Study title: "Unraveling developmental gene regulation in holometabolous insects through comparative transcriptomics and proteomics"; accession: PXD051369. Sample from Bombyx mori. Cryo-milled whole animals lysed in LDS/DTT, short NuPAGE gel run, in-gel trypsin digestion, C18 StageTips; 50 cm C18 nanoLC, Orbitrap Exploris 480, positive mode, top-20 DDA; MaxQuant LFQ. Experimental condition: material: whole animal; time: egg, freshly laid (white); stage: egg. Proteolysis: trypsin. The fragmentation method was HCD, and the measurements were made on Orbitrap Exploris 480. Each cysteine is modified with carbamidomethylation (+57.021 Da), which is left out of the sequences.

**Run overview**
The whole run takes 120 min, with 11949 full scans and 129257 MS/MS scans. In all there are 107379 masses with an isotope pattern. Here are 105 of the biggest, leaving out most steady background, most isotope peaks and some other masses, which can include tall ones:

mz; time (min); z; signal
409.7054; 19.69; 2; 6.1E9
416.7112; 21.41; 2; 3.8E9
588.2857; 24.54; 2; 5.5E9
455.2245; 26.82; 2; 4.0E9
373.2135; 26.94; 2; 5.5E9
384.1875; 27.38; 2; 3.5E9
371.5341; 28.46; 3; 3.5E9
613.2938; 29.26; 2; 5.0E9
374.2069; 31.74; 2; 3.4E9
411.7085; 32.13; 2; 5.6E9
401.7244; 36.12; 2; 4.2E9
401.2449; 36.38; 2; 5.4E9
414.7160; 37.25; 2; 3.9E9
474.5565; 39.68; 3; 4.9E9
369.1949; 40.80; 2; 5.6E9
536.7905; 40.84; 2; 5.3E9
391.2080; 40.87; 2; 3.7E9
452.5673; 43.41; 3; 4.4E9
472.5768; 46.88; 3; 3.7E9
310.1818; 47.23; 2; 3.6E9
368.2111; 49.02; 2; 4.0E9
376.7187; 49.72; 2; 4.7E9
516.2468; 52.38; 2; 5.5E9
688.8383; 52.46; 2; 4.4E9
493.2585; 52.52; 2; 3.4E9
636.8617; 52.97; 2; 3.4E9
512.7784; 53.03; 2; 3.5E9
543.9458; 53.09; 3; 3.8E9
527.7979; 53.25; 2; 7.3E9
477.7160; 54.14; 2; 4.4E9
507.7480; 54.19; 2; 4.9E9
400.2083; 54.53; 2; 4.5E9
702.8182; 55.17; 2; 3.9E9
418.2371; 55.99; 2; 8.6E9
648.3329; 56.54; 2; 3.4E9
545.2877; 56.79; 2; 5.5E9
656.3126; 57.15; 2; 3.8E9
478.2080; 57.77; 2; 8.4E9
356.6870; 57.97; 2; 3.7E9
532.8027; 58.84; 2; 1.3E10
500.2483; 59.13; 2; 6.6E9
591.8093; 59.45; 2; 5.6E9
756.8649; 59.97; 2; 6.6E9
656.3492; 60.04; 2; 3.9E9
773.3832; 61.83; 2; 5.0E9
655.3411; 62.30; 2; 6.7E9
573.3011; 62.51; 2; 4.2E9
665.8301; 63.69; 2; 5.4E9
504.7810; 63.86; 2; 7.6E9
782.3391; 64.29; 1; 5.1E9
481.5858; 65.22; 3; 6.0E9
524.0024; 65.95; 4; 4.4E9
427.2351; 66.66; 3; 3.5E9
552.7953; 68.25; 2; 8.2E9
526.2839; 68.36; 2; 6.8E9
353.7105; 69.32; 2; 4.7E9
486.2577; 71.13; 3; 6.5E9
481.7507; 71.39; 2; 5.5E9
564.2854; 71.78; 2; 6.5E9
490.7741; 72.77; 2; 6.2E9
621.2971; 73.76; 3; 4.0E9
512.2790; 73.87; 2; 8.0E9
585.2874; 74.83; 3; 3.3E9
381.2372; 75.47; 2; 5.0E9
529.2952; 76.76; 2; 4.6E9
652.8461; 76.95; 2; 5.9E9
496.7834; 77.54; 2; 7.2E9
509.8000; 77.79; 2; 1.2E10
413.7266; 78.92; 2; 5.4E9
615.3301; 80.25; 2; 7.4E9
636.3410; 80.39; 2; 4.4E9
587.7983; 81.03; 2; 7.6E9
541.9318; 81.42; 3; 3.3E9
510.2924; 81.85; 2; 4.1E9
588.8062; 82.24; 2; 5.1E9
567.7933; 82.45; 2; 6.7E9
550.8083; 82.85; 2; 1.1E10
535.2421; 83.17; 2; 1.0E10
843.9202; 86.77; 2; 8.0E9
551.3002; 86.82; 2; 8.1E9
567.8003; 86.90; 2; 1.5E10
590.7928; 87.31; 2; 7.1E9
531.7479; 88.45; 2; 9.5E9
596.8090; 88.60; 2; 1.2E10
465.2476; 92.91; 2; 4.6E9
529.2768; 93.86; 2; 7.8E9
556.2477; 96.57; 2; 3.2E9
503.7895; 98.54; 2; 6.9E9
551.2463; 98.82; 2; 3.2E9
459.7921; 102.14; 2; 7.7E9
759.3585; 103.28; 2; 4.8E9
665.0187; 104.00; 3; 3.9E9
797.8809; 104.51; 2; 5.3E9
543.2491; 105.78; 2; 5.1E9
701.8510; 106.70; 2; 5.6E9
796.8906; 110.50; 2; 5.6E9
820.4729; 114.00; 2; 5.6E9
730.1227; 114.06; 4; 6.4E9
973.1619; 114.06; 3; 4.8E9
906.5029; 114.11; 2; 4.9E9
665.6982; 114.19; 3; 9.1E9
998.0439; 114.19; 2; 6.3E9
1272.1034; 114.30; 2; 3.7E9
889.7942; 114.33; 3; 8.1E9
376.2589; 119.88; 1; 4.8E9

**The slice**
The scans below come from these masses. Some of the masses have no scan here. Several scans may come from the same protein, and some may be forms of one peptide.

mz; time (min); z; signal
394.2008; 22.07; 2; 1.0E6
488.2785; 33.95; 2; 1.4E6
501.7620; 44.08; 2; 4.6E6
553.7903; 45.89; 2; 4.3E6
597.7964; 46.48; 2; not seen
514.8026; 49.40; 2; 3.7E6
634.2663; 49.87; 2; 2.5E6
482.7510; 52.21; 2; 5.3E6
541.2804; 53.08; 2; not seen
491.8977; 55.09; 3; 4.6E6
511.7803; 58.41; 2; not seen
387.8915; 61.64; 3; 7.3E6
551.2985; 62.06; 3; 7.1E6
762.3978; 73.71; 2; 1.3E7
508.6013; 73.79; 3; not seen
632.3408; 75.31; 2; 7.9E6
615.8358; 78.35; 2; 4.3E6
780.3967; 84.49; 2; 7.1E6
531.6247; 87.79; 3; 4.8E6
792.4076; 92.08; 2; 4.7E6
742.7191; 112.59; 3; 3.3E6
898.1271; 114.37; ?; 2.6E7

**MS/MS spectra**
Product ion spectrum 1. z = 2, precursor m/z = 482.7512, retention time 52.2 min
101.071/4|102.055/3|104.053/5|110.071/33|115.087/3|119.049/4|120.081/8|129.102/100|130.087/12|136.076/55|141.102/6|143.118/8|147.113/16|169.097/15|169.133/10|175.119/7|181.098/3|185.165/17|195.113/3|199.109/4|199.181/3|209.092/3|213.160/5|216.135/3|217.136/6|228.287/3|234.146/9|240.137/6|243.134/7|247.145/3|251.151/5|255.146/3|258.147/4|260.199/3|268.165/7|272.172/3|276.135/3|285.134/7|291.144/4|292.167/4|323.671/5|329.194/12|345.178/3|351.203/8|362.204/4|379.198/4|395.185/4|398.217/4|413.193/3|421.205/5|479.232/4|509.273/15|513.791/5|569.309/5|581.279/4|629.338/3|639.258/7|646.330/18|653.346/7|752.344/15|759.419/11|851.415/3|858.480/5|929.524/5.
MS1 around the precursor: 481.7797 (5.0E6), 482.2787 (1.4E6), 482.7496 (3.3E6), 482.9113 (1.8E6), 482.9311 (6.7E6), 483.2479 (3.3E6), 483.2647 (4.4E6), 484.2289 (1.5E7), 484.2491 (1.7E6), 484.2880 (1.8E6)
Suggested sequence: IVLCGGSMK (0.90)
Explained peaks: 104.053 M immonium, 129.102 y1-H2O, 130.087 y1-NH3, 147.113 y1, 185.165 a2, 213.160 b2, 479.232 y5, 639.258 y6, 752.344 y7, 851.415 y8
Probably co-isolated: YKEPAVIHFQSK (3+, m/z 482.93): 234.146 y2, 292.167 b2, 362.204 y3, 509.273 y4, 646.330 y5, 759.419 y6, 858.480 y7, 929.524 y8

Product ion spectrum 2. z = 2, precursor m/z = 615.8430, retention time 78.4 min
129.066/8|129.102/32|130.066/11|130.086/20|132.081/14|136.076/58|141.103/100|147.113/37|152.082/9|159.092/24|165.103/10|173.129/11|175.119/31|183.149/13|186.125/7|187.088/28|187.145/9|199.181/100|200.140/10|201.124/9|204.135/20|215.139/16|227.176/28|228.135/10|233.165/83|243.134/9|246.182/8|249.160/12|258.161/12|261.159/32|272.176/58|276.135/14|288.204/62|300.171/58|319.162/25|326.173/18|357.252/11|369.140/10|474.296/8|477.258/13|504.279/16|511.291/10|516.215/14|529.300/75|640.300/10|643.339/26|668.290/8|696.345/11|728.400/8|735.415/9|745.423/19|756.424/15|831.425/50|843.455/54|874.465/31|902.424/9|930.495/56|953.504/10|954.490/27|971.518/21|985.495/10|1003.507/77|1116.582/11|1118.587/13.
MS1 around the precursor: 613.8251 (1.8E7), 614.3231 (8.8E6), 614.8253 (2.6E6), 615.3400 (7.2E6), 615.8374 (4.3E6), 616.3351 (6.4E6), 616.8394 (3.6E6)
Suggested sequence: none found
Several fragments fit a peptide of similar m/z: IFQSLNPIDGK (2+, m/z 616.34): 147.113 y1, 204.135 y2, 261.159 b2, 319.162 y3, 529.300 y5, 643.339 y6, 756.424 y7, 843.455 y8, 971.518 y9, 1118.587 y10

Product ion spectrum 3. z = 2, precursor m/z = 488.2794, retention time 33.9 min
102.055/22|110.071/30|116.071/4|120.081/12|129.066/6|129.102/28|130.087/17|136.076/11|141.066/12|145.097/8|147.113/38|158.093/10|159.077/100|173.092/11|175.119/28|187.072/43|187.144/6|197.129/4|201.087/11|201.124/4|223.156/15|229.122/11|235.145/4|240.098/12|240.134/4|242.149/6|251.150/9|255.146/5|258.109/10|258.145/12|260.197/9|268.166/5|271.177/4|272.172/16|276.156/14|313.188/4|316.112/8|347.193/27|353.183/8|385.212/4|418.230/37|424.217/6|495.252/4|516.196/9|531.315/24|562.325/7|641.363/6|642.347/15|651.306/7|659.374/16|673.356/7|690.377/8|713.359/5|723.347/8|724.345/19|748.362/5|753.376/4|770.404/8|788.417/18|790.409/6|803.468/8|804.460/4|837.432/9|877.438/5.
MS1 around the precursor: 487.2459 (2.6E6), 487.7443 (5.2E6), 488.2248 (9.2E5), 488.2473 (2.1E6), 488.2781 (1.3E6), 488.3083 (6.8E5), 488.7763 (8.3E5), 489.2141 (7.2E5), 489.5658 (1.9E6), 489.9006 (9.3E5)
Suggested sequence: ATLQQSSIK (0.80); or other (0.20)
Explained peaks: 129.102 y1-H2O, 130.087 y1-NH3, 145.097 a2, 147.113 y1, 173.092 b2, 260.197 y2, 268.166 b3-H2O, 562.325 y5, 673.356 y6-NH3, 690.377 y6, 803.468 y7

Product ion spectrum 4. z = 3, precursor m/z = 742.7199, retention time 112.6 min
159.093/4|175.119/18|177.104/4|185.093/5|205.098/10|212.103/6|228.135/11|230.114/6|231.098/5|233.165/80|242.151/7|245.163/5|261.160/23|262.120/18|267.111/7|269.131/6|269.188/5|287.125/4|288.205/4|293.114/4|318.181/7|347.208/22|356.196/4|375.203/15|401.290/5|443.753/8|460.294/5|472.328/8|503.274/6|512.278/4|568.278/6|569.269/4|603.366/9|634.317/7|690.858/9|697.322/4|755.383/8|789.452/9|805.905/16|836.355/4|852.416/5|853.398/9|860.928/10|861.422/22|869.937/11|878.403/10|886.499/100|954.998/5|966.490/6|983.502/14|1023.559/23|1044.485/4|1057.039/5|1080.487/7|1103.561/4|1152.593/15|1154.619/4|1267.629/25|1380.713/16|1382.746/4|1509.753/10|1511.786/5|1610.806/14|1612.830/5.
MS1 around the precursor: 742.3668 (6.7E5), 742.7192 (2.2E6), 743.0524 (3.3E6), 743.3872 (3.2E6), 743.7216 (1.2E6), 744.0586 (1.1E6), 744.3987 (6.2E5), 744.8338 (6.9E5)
Suggested sequence: IFGGIQTEIDEHPWMALLR (0.99)
Explained peaks: 159.093 W immonium, 175.119 y1, 177.104 FG-CO internal, 205.098 FG internal, 212.103 QT-H2O internal, 228.135 GGI internal, 230.114 QT internal, 231.098 TE internal, 233.165 a2, 242.151 IQ internal, 261.160 b2, 262.120 FGG internal, 267.111 EH internal, 288.205 y2, 318.181 b3, 347.208 a4, 356.196 GGIQ internal, 375.203 b4, 401.290 y3, 443.753 y7^2, 472.328 y4, 512.278 y8^2, 603.366 y5, 634.317 y10^2, 690.858 y11^2, 755.383 y12^2, 789.452 y6, 805.905 y13^2, 860.928 y14-H2O^2, 861.422 y14-NH3^2, 869.937 y14^2, 886.499 y7, 954.998 y16^2, 983.502 y17^2, 1023.559 y8, 1057.039 y18^2, 1152.593 y9, 1267.629 y10, 1380.713 y11, 1509.753 y12, 1610.806 y13

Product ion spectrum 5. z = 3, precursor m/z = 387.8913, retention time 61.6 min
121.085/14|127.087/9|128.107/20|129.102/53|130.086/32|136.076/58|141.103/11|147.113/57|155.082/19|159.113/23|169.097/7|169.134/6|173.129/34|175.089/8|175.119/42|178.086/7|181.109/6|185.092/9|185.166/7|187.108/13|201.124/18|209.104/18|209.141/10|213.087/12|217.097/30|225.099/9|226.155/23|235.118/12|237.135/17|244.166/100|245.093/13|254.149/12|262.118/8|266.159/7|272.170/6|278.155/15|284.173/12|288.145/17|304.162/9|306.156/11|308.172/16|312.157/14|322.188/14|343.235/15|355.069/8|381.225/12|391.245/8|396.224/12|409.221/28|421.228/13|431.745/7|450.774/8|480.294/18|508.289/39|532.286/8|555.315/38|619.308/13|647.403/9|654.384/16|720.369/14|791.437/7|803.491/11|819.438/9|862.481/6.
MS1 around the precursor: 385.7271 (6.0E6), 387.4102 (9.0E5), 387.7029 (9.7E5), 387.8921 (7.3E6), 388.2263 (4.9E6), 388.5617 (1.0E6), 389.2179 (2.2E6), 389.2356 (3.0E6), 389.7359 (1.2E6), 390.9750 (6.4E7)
Suggested sequence: VSLAHVPDVPK (0.99)
Explained peaks: 129.102 y1-H2O, 130.086 y1-NH3, 147.113 y1, 159.113 a2, 169.097 b2-H2O, 187.108 b2, 226.155 y2-H2O, 244.166 y2, 308.172 AHV internal, 312.157 VPD internal, 322.188 LAH internal, 343.235 y3, 396.224 y7^2, 409.221 SLAH internal, 431.745 y8^2, 480.294 a5, 508.289 b5, 555.315 y5, 654.384 y6, 791.437 y7, 819.438 b8, 862.481 y8

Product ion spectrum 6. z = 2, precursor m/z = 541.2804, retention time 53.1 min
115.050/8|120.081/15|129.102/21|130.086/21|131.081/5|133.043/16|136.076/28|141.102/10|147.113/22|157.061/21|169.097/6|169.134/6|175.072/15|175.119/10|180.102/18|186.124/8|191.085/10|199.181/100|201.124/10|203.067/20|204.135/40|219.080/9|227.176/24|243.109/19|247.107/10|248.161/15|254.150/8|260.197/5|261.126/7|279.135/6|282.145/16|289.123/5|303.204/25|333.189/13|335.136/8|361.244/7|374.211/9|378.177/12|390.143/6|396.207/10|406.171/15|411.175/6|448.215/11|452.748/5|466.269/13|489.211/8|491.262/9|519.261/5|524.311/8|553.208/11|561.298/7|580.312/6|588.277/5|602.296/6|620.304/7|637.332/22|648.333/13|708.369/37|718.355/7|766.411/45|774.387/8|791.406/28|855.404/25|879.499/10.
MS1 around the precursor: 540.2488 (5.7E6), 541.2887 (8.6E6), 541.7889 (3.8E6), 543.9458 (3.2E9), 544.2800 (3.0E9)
Suggested sequence: SDLGGQYLTK (0.95)
Explained peaks: 129.102 y1-H2O, 130.086 y1-NH3, 136.076 Y immonium, 147.113 y1, 175.072 a2, 203.067 b2, 243.109 GGQ internal, 248.161 y2, 361.244 y3, 406.171 GGQY internal, 524.311 y4, 766.411 y7, 879.499 y8

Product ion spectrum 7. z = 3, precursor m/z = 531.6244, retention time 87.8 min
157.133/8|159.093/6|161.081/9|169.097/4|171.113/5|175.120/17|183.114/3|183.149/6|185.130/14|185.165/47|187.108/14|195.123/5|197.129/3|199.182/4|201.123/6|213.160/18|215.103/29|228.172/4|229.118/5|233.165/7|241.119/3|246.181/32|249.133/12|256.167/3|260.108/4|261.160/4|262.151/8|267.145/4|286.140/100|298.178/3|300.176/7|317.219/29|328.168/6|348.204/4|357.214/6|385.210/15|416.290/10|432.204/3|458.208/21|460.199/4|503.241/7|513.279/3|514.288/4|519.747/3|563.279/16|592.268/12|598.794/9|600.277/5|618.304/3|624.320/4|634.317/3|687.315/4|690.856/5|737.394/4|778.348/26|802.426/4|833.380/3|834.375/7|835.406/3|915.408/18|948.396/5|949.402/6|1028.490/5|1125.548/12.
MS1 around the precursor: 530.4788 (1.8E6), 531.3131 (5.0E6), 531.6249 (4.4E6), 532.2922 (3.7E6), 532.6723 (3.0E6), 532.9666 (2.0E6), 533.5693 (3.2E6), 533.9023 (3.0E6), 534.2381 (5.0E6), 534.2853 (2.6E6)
Suggested sequence: LVLAAPLHWSNESR (0.99)
Explained peaks: 159.093 W immonium, 175.120 y1, 185.165 a2, 213.160 b2, 256.167 LAA internal, 262.151 y2, 348.204 PLH internal, 458.208 y7^2, 563.279 y9^2, 592.268 y5, 598.794 y10^2, 634.317 y11^2, 690.856 y12^2, 778.348 y6, 915.408 y7, 1028.490 y8, 1125.548 y9
Probably co-isolated: IDFSYFDR (2+, m/z 531.75): 229.118 b2, 600.277 y4, 687.315 y5, 834.375 y6, 949.402 y7

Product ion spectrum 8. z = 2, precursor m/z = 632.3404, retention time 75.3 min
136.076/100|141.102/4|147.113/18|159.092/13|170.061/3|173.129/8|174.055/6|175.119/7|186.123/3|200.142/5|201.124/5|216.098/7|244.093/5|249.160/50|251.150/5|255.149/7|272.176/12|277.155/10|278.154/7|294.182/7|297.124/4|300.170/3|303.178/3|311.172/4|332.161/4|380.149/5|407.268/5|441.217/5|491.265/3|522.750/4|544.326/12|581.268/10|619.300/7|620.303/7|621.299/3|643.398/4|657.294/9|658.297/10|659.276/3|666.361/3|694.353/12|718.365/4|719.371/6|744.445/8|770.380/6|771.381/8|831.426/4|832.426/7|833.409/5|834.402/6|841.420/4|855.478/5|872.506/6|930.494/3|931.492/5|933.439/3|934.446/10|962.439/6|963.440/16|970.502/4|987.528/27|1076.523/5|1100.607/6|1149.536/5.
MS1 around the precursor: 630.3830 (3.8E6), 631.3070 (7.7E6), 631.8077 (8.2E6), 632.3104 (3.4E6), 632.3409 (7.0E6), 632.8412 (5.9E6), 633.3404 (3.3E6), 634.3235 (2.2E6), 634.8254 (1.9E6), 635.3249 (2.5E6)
Suggested sequence: YLDQTVHLFK (0.99)
Explained peaks: 136.076 Y immonium, 147.113 y1, 173.129 TV-CO internal, 201.124 TV internal, 216.098 DQ-CO internal, 244.093 DQ internal, 249.160 a2, 251.150 HL internal, 277.155 b2, 294.182 y2, 407.268 y3, 544.326 y4, 621.299 b5, 643.398 y5, 744.445 y6, 855.478 y7-NH3, 872.506 y7, 970.502 b8, 987.528 y8, 1100.607 y9
Probably co-isolated: WLEDVGVCGAR (2+, m/z 631.31): 175.119 y1, 300.170 b2, 303.178 y3, 619.300 y6, 718.365 y7, 962.439 y9

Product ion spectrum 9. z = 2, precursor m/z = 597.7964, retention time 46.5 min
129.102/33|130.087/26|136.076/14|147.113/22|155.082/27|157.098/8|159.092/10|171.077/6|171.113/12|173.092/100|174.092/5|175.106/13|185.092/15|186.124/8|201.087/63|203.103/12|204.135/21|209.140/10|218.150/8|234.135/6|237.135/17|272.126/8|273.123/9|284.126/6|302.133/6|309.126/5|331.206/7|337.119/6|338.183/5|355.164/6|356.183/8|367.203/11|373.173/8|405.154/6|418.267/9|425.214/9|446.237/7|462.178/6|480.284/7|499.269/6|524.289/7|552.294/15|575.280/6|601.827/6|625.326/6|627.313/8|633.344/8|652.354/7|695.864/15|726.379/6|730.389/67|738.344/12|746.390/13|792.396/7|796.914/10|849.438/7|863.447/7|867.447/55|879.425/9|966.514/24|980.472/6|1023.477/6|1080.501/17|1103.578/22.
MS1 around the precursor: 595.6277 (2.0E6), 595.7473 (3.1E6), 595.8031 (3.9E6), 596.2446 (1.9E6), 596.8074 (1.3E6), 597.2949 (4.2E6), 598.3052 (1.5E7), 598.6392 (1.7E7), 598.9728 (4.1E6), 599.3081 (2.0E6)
Suggested sequence: LGGSSCDVSIAK at M+1 (0.90)
Explained peaks: 129.102 y1-H2O, 130.087 y1-NH3, 147.113 y1, 171.113 b2, 218.150 y2, 418.267 y4, 792.396 y7, 879.425 y8, 1023.477 y10, 1080.501 y11

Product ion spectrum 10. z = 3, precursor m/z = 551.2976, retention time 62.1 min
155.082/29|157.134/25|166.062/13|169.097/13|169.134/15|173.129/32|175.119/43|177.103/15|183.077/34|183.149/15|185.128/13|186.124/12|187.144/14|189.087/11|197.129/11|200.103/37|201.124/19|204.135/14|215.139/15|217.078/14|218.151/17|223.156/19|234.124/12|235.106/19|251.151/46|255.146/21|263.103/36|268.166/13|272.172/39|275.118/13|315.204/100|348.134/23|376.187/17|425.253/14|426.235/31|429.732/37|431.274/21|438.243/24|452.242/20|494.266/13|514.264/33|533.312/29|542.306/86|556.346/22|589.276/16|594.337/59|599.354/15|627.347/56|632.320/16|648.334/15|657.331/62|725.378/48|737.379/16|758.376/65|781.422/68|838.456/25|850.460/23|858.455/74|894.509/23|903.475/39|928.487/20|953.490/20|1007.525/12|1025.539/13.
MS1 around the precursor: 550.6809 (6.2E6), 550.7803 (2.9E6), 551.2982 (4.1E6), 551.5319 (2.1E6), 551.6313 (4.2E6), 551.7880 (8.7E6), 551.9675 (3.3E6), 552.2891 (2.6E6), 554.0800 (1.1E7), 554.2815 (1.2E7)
Suggested sequence: KGAQEIPGLTDGNVPR (0.99)
Explained peaks: 169.097 b2-NH3, 175.119 y1, 186.124 b2, 255.146 y2-NH3, 268.166 IPG internal, 272.172 y2, 514.264 b5, 542.306 y5, 599.354 a6, 627.347 b6, 632.320 b13-H2O^2, 657.331 y6, 725.378 y14-NH3^2, 758.376 y7, 781.422 b8, 894.509 b9, 928.487 y9, 1007.525 y10-H2O, 1025.539 y10

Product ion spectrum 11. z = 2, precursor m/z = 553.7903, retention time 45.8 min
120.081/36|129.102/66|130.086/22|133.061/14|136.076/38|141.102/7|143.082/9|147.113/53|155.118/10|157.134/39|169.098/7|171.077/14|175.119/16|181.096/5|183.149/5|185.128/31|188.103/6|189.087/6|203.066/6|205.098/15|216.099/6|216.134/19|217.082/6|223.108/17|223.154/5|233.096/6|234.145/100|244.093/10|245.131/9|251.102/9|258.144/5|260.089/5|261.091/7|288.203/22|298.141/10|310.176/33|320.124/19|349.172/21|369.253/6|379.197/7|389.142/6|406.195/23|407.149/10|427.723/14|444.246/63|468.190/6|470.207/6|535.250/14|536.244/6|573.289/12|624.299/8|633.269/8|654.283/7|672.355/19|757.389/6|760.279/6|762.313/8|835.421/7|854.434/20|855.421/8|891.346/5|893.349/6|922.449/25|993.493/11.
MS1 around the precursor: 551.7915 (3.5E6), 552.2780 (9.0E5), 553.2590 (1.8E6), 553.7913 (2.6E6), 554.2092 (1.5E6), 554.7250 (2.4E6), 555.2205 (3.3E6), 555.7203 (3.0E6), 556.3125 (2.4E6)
Suggested sequence: IASYVEPAEK (0.99)
Explained peaks: 129.102 y1-H2O, 130.086 y1-NH3, 136.076 Y immonium, 147.113 y1, 157.134 a2, 185.128 b2, 258.144 y2-H2O, 298.141 EPA internal, 444.246 y4, 573.289 y5, 672.355 y6, 835.421 y7, 922.449 y8, 993.493 y9
Probably co-isolated: NTMEYCYK (2+, m/z 554.73): 216.099 b2, 310.176 y2, 470.207 y3, 633.269 y4, 762.313 y5, 893.349 y6

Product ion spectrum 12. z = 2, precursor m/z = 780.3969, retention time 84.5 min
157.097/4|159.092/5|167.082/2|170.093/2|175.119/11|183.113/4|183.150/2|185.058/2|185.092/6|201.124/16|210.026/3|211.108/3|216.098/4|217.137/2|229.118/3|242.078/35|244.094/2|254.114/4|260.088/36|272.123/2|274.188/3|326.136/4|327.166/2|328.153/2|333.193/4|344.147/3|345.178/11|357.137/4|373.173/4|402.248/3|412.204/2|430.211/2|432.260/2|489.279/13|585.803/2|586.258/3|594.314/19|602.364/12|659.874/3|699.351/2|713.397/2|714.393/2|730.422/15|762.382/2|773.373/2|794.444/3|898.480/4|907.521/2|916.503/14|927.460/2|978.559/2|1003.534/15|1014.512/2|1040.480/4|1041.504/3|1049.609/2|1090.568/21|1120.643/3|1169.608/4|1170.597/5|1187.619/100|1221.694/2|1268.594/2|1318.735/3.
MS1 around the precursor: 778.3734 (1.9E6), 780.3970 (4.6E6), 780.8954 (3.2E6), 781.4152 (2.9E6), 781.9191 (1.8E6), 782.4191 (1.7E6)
Suggested sequence: GSDLPSSWQLSQVR (0.99)
Explained peaks: 157.097 PS-CO internal, 159.092 W immonium, 167.082 PS-H2O internal, 175.119 y1, 183.113 LS-H2O internal, 185.092 PS internal, 201.124 LS internal, 216.098 SQ internal, 229.118 DL internal, 242.078 b3-H2O, 254.114 PSS-H2O internal, 260.088 b3, 272.123 PSS internal, 274.188 y2, 345.178 a4, 373.173 b4, 402.248 y3, 489.279 y4, 585.803 y10-NH3^2, 594.314 y10^2, 602.364 y5, 699.351 PSSWQL internal, 713.397 y6-NH3, 730.422 y6, 916.503 y7, 1003.534 y8, 1090.568 y9, 1169.608 y10-H2O, 1170.597 y10-NH3, 1187.619 y10, 1268.594 b12-H2O

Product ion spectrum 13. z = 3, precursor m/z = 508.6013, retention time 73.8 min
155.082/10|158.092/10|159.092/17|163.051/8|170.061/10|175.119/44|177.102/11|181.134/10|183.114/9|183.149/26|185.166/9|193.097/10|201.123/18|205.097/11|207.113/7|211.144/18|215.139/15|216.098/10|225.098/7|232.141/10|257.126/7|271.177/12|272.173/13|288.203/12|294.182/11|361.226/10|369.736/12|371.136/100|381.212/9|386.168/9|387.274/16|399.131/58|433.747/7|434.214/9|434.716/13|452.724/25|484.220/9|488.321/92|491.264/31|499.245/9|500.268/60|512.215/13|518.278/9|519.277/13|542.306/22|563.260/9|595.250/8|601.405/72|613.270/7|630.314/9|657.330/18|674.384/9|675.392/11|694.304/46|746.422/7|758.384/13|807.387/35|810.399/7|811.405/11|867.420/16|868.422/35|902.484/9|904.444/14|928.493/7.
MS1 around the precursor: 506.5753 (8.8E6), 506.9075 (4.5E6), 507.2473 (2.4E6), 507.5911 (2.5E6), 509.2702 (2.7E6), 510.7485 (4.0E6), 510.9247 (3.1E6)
Compared with scan 10, this peptide measures about 128.09 Da lighter. The peaks in common include that scan's y1, y2, y5, y6, y7 and y9. Shifted by that mass: that scan's b5 to 386.168 (b4 here).
Suggested sequence: GAQEIPGLTDGNVPR (0.90)
Explained peaks: 158.092 y1-NH3, 175.119 y1, 257.126 b3, 272.173 y2, 386.168 b4, 499.245 b5, 542.306 y5, 657.330 y6, 758.384 y7, 928.493 y9

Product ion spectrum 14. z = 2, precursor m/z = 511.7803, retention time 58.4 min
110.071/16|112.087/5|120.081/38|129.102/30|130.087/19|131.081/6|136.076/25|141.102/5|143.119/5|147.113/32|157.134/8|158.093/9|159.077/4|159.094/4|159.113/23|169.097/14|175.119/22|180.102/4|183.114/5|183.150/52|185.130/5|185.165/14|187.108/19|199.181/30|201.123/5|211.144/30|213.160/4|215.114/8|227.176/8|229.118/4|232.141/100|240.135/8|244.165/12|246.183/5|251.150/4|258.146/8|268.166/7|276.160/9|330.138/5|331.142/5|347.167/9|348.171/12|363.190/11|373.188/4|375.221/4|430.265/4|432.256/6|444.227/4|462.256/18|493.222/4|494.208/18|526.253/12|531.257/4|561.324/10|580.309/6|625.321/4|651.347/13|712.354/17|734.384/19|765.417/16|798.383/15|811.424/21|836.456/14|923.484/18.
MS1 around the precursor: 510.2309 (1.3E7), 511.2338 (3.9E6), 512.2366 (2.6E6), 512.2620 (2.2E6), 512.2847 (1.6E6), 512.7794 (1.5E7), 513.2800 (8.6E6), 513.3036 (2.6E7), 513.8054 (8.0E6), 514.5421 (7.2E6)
Suggested sequence: VSAGFVSVEK (0.99)
Explained peaks: 120.081 F immonium, 129.102 y1-H2O, 130.087 y1-NH3, 147.113 y1, 159.113 a2, 169.097 b2-H2O, 187.108 b2, 240.135 b3-H2O, 258.146 b3, 276.160 y2, 375.221 y3, 444.227 b5-H2O, 462.256 y4, 561.324 y5, 765.417 y7, 836.456 y8, 923.484 y9

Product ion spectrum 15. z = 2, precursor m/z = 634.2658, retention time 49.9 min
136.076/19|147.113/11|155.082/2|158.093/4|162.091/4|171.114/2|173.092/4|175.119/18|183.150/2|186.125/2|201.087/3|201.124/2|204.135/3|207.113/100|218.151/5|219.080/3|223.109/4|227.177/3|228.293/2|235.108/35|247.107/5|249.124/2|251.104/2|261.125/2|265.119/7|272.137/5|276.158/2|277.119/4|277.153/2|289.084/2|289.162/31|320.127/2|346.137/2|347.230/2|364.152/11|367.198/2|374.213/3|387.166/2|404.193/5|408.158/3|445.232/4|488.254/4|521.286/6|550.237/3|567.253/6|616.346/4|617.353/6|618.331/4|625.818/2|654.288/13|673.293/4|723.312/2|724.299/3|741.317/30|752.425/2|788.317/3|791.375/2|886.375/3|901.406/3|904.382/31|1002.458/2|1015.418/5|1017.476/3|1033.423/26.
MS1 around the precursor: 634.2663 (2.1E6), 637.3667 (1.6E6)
Suggested sequence: SFEYSSYDNR (0.99)
Explained peaks: 136.076 Y immonium, 158.093 y1-NH3, 175.119 y1, 207.113 a2, 223.109 YS-CO internal, 235.108 b2, 249.124 FE-CO internal, 251.104 YS internal, 272.137 y2-NH3, 277.119 FE internal, 289.162 y2, 346.137 b3-H2O, 364.152 b3, 387.166 y3-NH3, 404.193 y3, 567.253 y4, 654.288 y5, 723.312 y6-H2O, 741.317 y6, 886.375 y7-H2O, 904.382 y7, 1015.418 y8-H2O, 1033.423 y8

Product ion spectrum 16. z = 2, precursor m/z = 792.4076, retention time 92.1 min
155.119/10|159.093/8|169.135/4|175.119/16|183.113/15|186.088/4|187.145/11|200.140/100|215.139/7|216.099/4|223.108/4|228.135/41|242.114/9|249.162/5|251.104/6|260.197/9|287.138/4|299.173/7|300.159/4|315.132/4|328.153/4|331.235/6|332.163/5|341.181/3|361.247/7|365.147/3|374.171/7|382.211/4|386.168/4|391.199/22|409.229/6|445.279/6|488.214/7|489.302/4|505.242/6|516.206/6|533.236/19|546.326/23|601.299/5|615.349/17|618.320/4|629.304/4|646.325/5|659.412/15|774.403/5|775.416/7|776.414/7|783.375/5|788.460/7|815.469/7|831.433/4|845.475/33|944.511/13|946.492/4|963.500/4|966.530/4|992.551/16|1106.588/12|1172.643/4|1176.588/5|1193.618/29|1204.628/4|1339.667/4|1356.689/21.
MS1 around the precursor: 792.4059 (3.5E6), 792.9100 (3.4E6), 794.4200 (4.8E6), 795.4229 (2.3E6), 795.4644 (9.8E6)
Suggested sequence: NLYSNFGEIGQTIK (0.99)
Explained peaks: 186.088 GQ internal, 187.145 TI-CO internal, 200.140 a2, 215.139 TI internal, 223.108 YS-CO internal, 228.135 b2, 251.104 YS internal, 260.197 y2, 287.138 GQT internal, 299.173 IGQ internal, 300.159 GEI internal, 361.247 y3, 365.147 YSN internal, 374.171 b3-NH3, 391.199 b3, 489.302 y4, 546.326 y5, 659.412 y6, 788.460 y7, 845.475 y8, 992.551 y9, 1106.588 y10, 1176.588 y11-NH3, 1193.618 y11, 1339.667 y12-NH3, 1356.689 y12

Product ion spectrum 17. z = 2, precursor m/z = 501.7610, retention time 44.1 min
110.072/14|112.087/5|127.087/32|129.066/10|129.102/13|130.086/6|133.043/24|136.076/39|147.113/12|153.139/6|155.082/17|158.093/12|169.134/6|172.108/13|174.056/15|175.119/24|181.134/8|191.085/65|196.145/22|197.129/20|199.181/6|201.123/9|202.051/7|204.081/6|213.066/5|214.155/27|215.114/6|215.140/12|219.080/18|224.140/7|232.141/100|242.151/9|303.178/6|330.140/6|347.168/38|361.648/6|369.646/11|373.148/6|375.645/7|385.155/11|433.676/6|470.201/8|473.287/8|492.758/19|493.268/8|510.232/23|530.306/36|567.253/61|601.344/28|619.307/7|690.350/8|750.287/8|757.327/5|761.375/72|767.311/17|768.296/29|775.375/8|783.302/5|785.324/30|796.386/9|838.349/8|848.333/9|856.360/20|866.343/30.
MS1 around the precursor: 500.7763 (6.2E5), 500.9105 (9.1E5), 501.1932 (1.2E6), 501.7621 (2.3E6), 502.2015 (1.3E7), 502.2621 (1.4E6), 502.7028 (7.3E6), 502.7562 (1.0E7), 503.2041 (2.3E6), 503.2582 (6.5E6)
Suggested sequence: QICAGGLAGR (0.99)
Explained peaks: 112.087 R-NH3 immonium, 133.043 C(cam) immonium, 158.093 y1-NH3, 175.119 y1, 214.155 a2, 215.114 y2-NH3, 224.140 b2-H2O, 232.141 y2, 242.151 b2, 303.178 y3, 385.155 b3-NH3, 473.287 y5, 492.758 p-H2O^2, 530.306 y6, 601.344 y7, 761.375 y8

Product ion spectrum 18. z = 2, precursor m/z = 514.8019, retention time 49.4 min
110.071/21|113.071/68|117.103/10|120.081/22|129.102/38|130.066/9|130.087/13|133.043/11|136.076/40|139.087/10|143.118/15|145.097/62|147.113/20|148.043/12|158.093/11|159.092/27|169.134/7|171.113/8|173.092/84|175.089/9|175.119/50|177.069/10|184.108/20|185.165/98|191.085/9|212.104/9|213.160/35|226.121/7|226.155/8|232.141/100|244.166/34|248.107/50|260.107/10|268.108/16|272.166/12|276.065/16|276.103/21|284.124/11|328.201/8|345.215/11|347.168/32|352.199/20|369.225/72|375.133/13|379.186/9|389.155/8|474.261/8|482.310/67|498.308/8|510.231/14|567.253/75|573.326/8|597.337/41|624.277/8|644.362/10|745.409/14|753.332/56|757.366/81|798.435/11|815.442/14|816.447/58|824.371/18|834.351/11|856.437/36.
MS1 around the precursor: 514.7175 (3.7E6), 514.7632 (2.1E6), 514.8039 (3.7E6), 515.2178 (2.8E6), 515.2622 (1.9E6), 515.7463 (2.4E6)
Suggested sequence: VIATAVETPK (0.99)
Explained peaks: 129.102 y1-H2O, 130.087 y1-NH3, 147.113 y1, 185.165 a2, 213.160 b2, 226.155 y2-H2O, 244.166 y2, 345.215 y3, 474.261 y4, 573.326 y5, 644.362 y6, 745.409 y7, 798.435 y8-H2O, 816.447 y8

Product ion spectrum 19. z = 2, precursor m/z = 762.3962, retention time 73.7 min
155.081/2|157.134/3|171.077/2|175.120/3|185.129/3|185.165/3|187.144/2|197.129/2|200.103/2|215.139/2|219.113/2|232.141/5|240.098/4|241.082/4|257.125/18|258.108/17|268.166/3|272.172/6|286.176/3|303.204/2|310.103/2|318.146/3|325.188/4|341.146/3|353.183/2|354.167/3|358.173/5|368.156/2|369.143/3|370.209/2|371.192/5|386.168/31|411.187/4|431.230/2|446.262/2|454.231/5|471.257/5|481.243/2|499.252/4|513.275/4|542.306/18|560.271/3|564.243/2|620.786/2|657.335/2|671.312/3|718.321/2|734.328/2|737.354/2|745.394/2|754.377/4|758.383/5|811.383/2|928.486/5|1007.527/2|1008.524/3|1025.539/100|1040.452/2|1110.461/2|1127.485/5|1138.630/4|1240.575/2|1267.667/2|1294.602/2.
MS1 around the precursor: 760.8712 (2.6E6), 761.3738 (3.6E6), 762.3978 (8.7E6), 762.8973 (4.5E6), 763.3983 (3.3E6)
Same neutral mass as scan 13, at another charge and at about the same time. Recurring here: that scan's b4, b5, y1, y2, y5, y6, y7 and y9.
Suggested sequence: GAQEIPGLTDGNVPR (0.99)
Explained peaks: 155.081 PG internal, 175.120 y1, 187.144 LT-CO internal, 197.129 VP internal, 200.103 AQ internal, 215.139 LT internal, 240.098 b3-NH3, 257.125 b3, 258.108 QE internal, 268.166 IPG internal, 272.172 y2, 353.183 QEI-H2O internal, 358.173 a4, 368.156 b4-H2O, 369.143 b4-NH3, 371.192 QEI internal, 386.168 b4, 471.257 a5, 481.243 b5-H2O, 499.252 b5, 513.275 y10^2, 542.306 y5, 657.335 y6, 758.383 y7, 928.486 y9, 1007.527 y10-H2O, 1025.539 y10, 1138.630 y11, 1267.667 y12

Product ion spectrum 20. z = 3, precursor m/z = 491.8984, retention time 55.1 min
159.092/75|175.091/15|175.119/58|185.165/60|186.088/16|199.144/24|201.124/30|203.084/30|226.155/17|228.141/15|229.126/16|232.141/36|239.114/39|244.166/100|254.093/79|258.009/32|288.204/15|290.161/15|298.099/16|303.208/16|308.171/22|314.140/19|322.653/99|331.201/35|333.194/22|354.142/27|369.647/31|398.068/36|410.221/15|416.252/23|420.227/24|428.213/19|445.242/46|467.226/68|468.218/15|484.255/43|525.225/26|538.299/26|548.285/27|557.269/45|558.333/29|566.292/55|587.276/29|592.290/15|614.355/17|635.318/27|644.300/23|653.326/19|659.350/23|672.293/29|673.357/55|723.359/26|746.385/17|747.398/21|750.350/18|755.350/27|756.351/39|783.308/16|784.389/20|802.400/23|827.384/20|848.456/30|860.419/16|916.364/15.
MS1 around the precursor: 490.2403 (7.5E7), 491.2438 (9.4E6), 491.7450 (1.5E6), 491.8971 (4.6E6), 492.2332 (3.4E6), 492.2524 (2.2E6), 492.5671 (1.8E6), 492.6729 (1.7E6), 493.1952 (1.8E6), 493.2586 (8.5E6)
Suggested sequence: GLHCGFEDLNSPK (0.99)
Explained peaks: 226.155 y2-H2O, 244.166 y2, 290.161 b3-H2O, 308.171 b3, 331.201 y3, 428.213 y4-NH3, 445.242 y4, 525.225 b5, 558.333 y5, 644.300 a6, 672.293 b6, 673.357 y6, 784.389 y7-H2O, 802.400 y7, 916.364 b8

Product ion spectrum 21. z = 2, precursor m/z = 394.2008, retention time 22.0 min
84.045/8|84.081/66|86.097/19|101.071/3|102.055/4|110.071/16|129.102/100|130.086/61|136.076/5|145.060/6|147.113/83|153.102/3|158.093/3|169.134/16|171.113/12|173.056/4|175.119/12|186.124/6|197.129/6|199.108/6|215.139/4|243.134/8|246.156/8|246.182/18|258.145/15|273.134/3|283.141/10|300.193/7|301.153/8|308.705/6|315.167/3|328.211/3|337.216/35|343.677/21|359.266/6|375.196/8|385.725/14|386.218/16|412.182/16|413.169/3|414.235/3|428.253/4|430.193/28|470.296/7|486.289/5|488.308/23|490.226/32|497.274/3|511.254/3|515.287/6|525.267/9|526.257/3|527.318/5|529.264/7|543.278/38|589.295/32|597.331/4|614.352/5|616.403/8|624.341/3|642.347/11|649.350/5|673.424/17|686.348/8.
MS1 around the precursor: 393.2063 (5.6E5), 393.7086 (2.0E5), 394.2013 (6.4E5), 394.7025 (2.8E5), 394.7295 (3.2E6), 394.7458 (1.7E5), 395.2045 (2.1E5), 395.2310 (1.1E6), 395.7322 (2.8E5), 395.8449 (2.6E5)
Suggested sequence: TPVDEAR (0.99)
Explained peaks: 84.045 E-H2O immonium, 102.055 E immonium, 158.093 y1-NH3, 171.113 a2, 175.119 y1, 199.108 b2, 246.156 y2, 343.677 y6^2, 375.196 y3, 490.226 y4, 589.295 y5, 686.348 y6
Probably co-isolated: DGKEIVK (2+, m/z 394.73): 147.113 y1, 173.056 b2, 246.182 y2, 301.153 b3, 359.266 y3, 430.193 b4, 488.308 y4, 543.278 b5, 616.403 y5, 642.347 b6, 673.424 y6

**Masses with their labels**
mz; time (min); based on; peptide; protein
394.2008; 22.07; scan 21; TPVDEAR; Hemolin (A0A8R2QR76)
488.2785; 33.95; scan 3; ATLQQSSIK (uncertain); Hsp70-14, if the peptide is right
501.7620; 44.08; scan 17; QICAGGLAGR; CLIP domain-containing serine protease HP8 (Q2VG86)
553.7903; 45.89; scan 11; IASYVEPAEK; Hsp70-14
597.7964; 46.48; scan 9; LGGSSCDVSIAK at M+1; Hsp70-14
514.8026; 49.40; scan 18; VIATAVETPK; Hemolin (A0A8R2QR76)
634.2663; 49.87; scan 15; SFEYSSYDNR; Hemolin (A0A8R2QR76)
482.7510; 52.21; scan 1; IVLCGGSMK; Hsp70-14
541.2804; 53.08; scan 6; SDLGGQYLTK; Hsp70-14
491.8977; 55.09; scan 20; GLHCGFEDLNSPK; CLIP domain-containing serine protease HP8 (Q2VG86)
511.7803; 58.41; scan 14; VSAGFVSVEK; Hsp70-14
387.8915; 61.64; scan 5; VSLAHVPDVPK; Vacuolar protein sorting-associated protein 45 (A0A8R2R323)
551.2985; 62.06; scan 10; KGAQEIPGLTDGNVPR; RpS6
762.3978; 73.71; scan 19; GAQEIPGLTDGNVPR; RpS6
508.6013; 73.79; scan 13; GAQEIPGLTDGNVPR; RpS6
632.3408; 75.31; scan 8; YLDQTVHLFK; Hsp70-14
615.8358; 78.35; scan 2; not assigned; -
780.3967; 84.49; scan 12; GSDLPSSWQLSQVR; CLIP domain-containing serine protease HP8 (Q2VG86)
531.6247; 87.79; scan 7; LVLAAPLHWSNESR; Hsp70-14
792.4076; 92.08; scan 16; NLYSNFGEIGQTIK; Vacuolar protein sorting-associated protein 45 (A0A8R2R323)
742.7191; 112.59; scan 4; IFGGIQTEIDEHPWMALLR; CLIP domain-containing serine protease HP8 (Q2VG86)
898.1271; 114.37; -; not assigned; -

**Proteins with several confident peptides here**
- Scans 1, 6, 7, 8, 9, 11 and 14: 7 peptides of Heat shock protein 70-14 (Hsp70-14, H9JAM9). These scans cover residues 139-152, 196-217, 222-231, 306-315, 327-335 and 399-408 of its 473 residues. Scan 3 may belong here too.
- Scans 4, 12, 17 and 20: 4 peptides of CLIP domain-containing serine protease HP8 (Q2VG86). These scans cover residues 60-72, 113-131, 161-174 and 301-310 of its 369 residues.
- Scans 5 and 16: 2 peptides of Vacuolar protein sorting-associated protein 45 (A0A8R2R323). These scans cover residues 252-262 and 280-293 of its 565 residues.
- Scans 10, 13 and 19: 2 peptides of 40S ribosomal protein S6 (RpS6, Q5UAN8). These scans cover residues 116-131 of its 253 residues.
- Scans 15, 18 and 21: 3 peptides of Hemolin (A0A8R2QR76). These scans cover residues 71-80, 592-598 and 950-959 of its 1256 residues.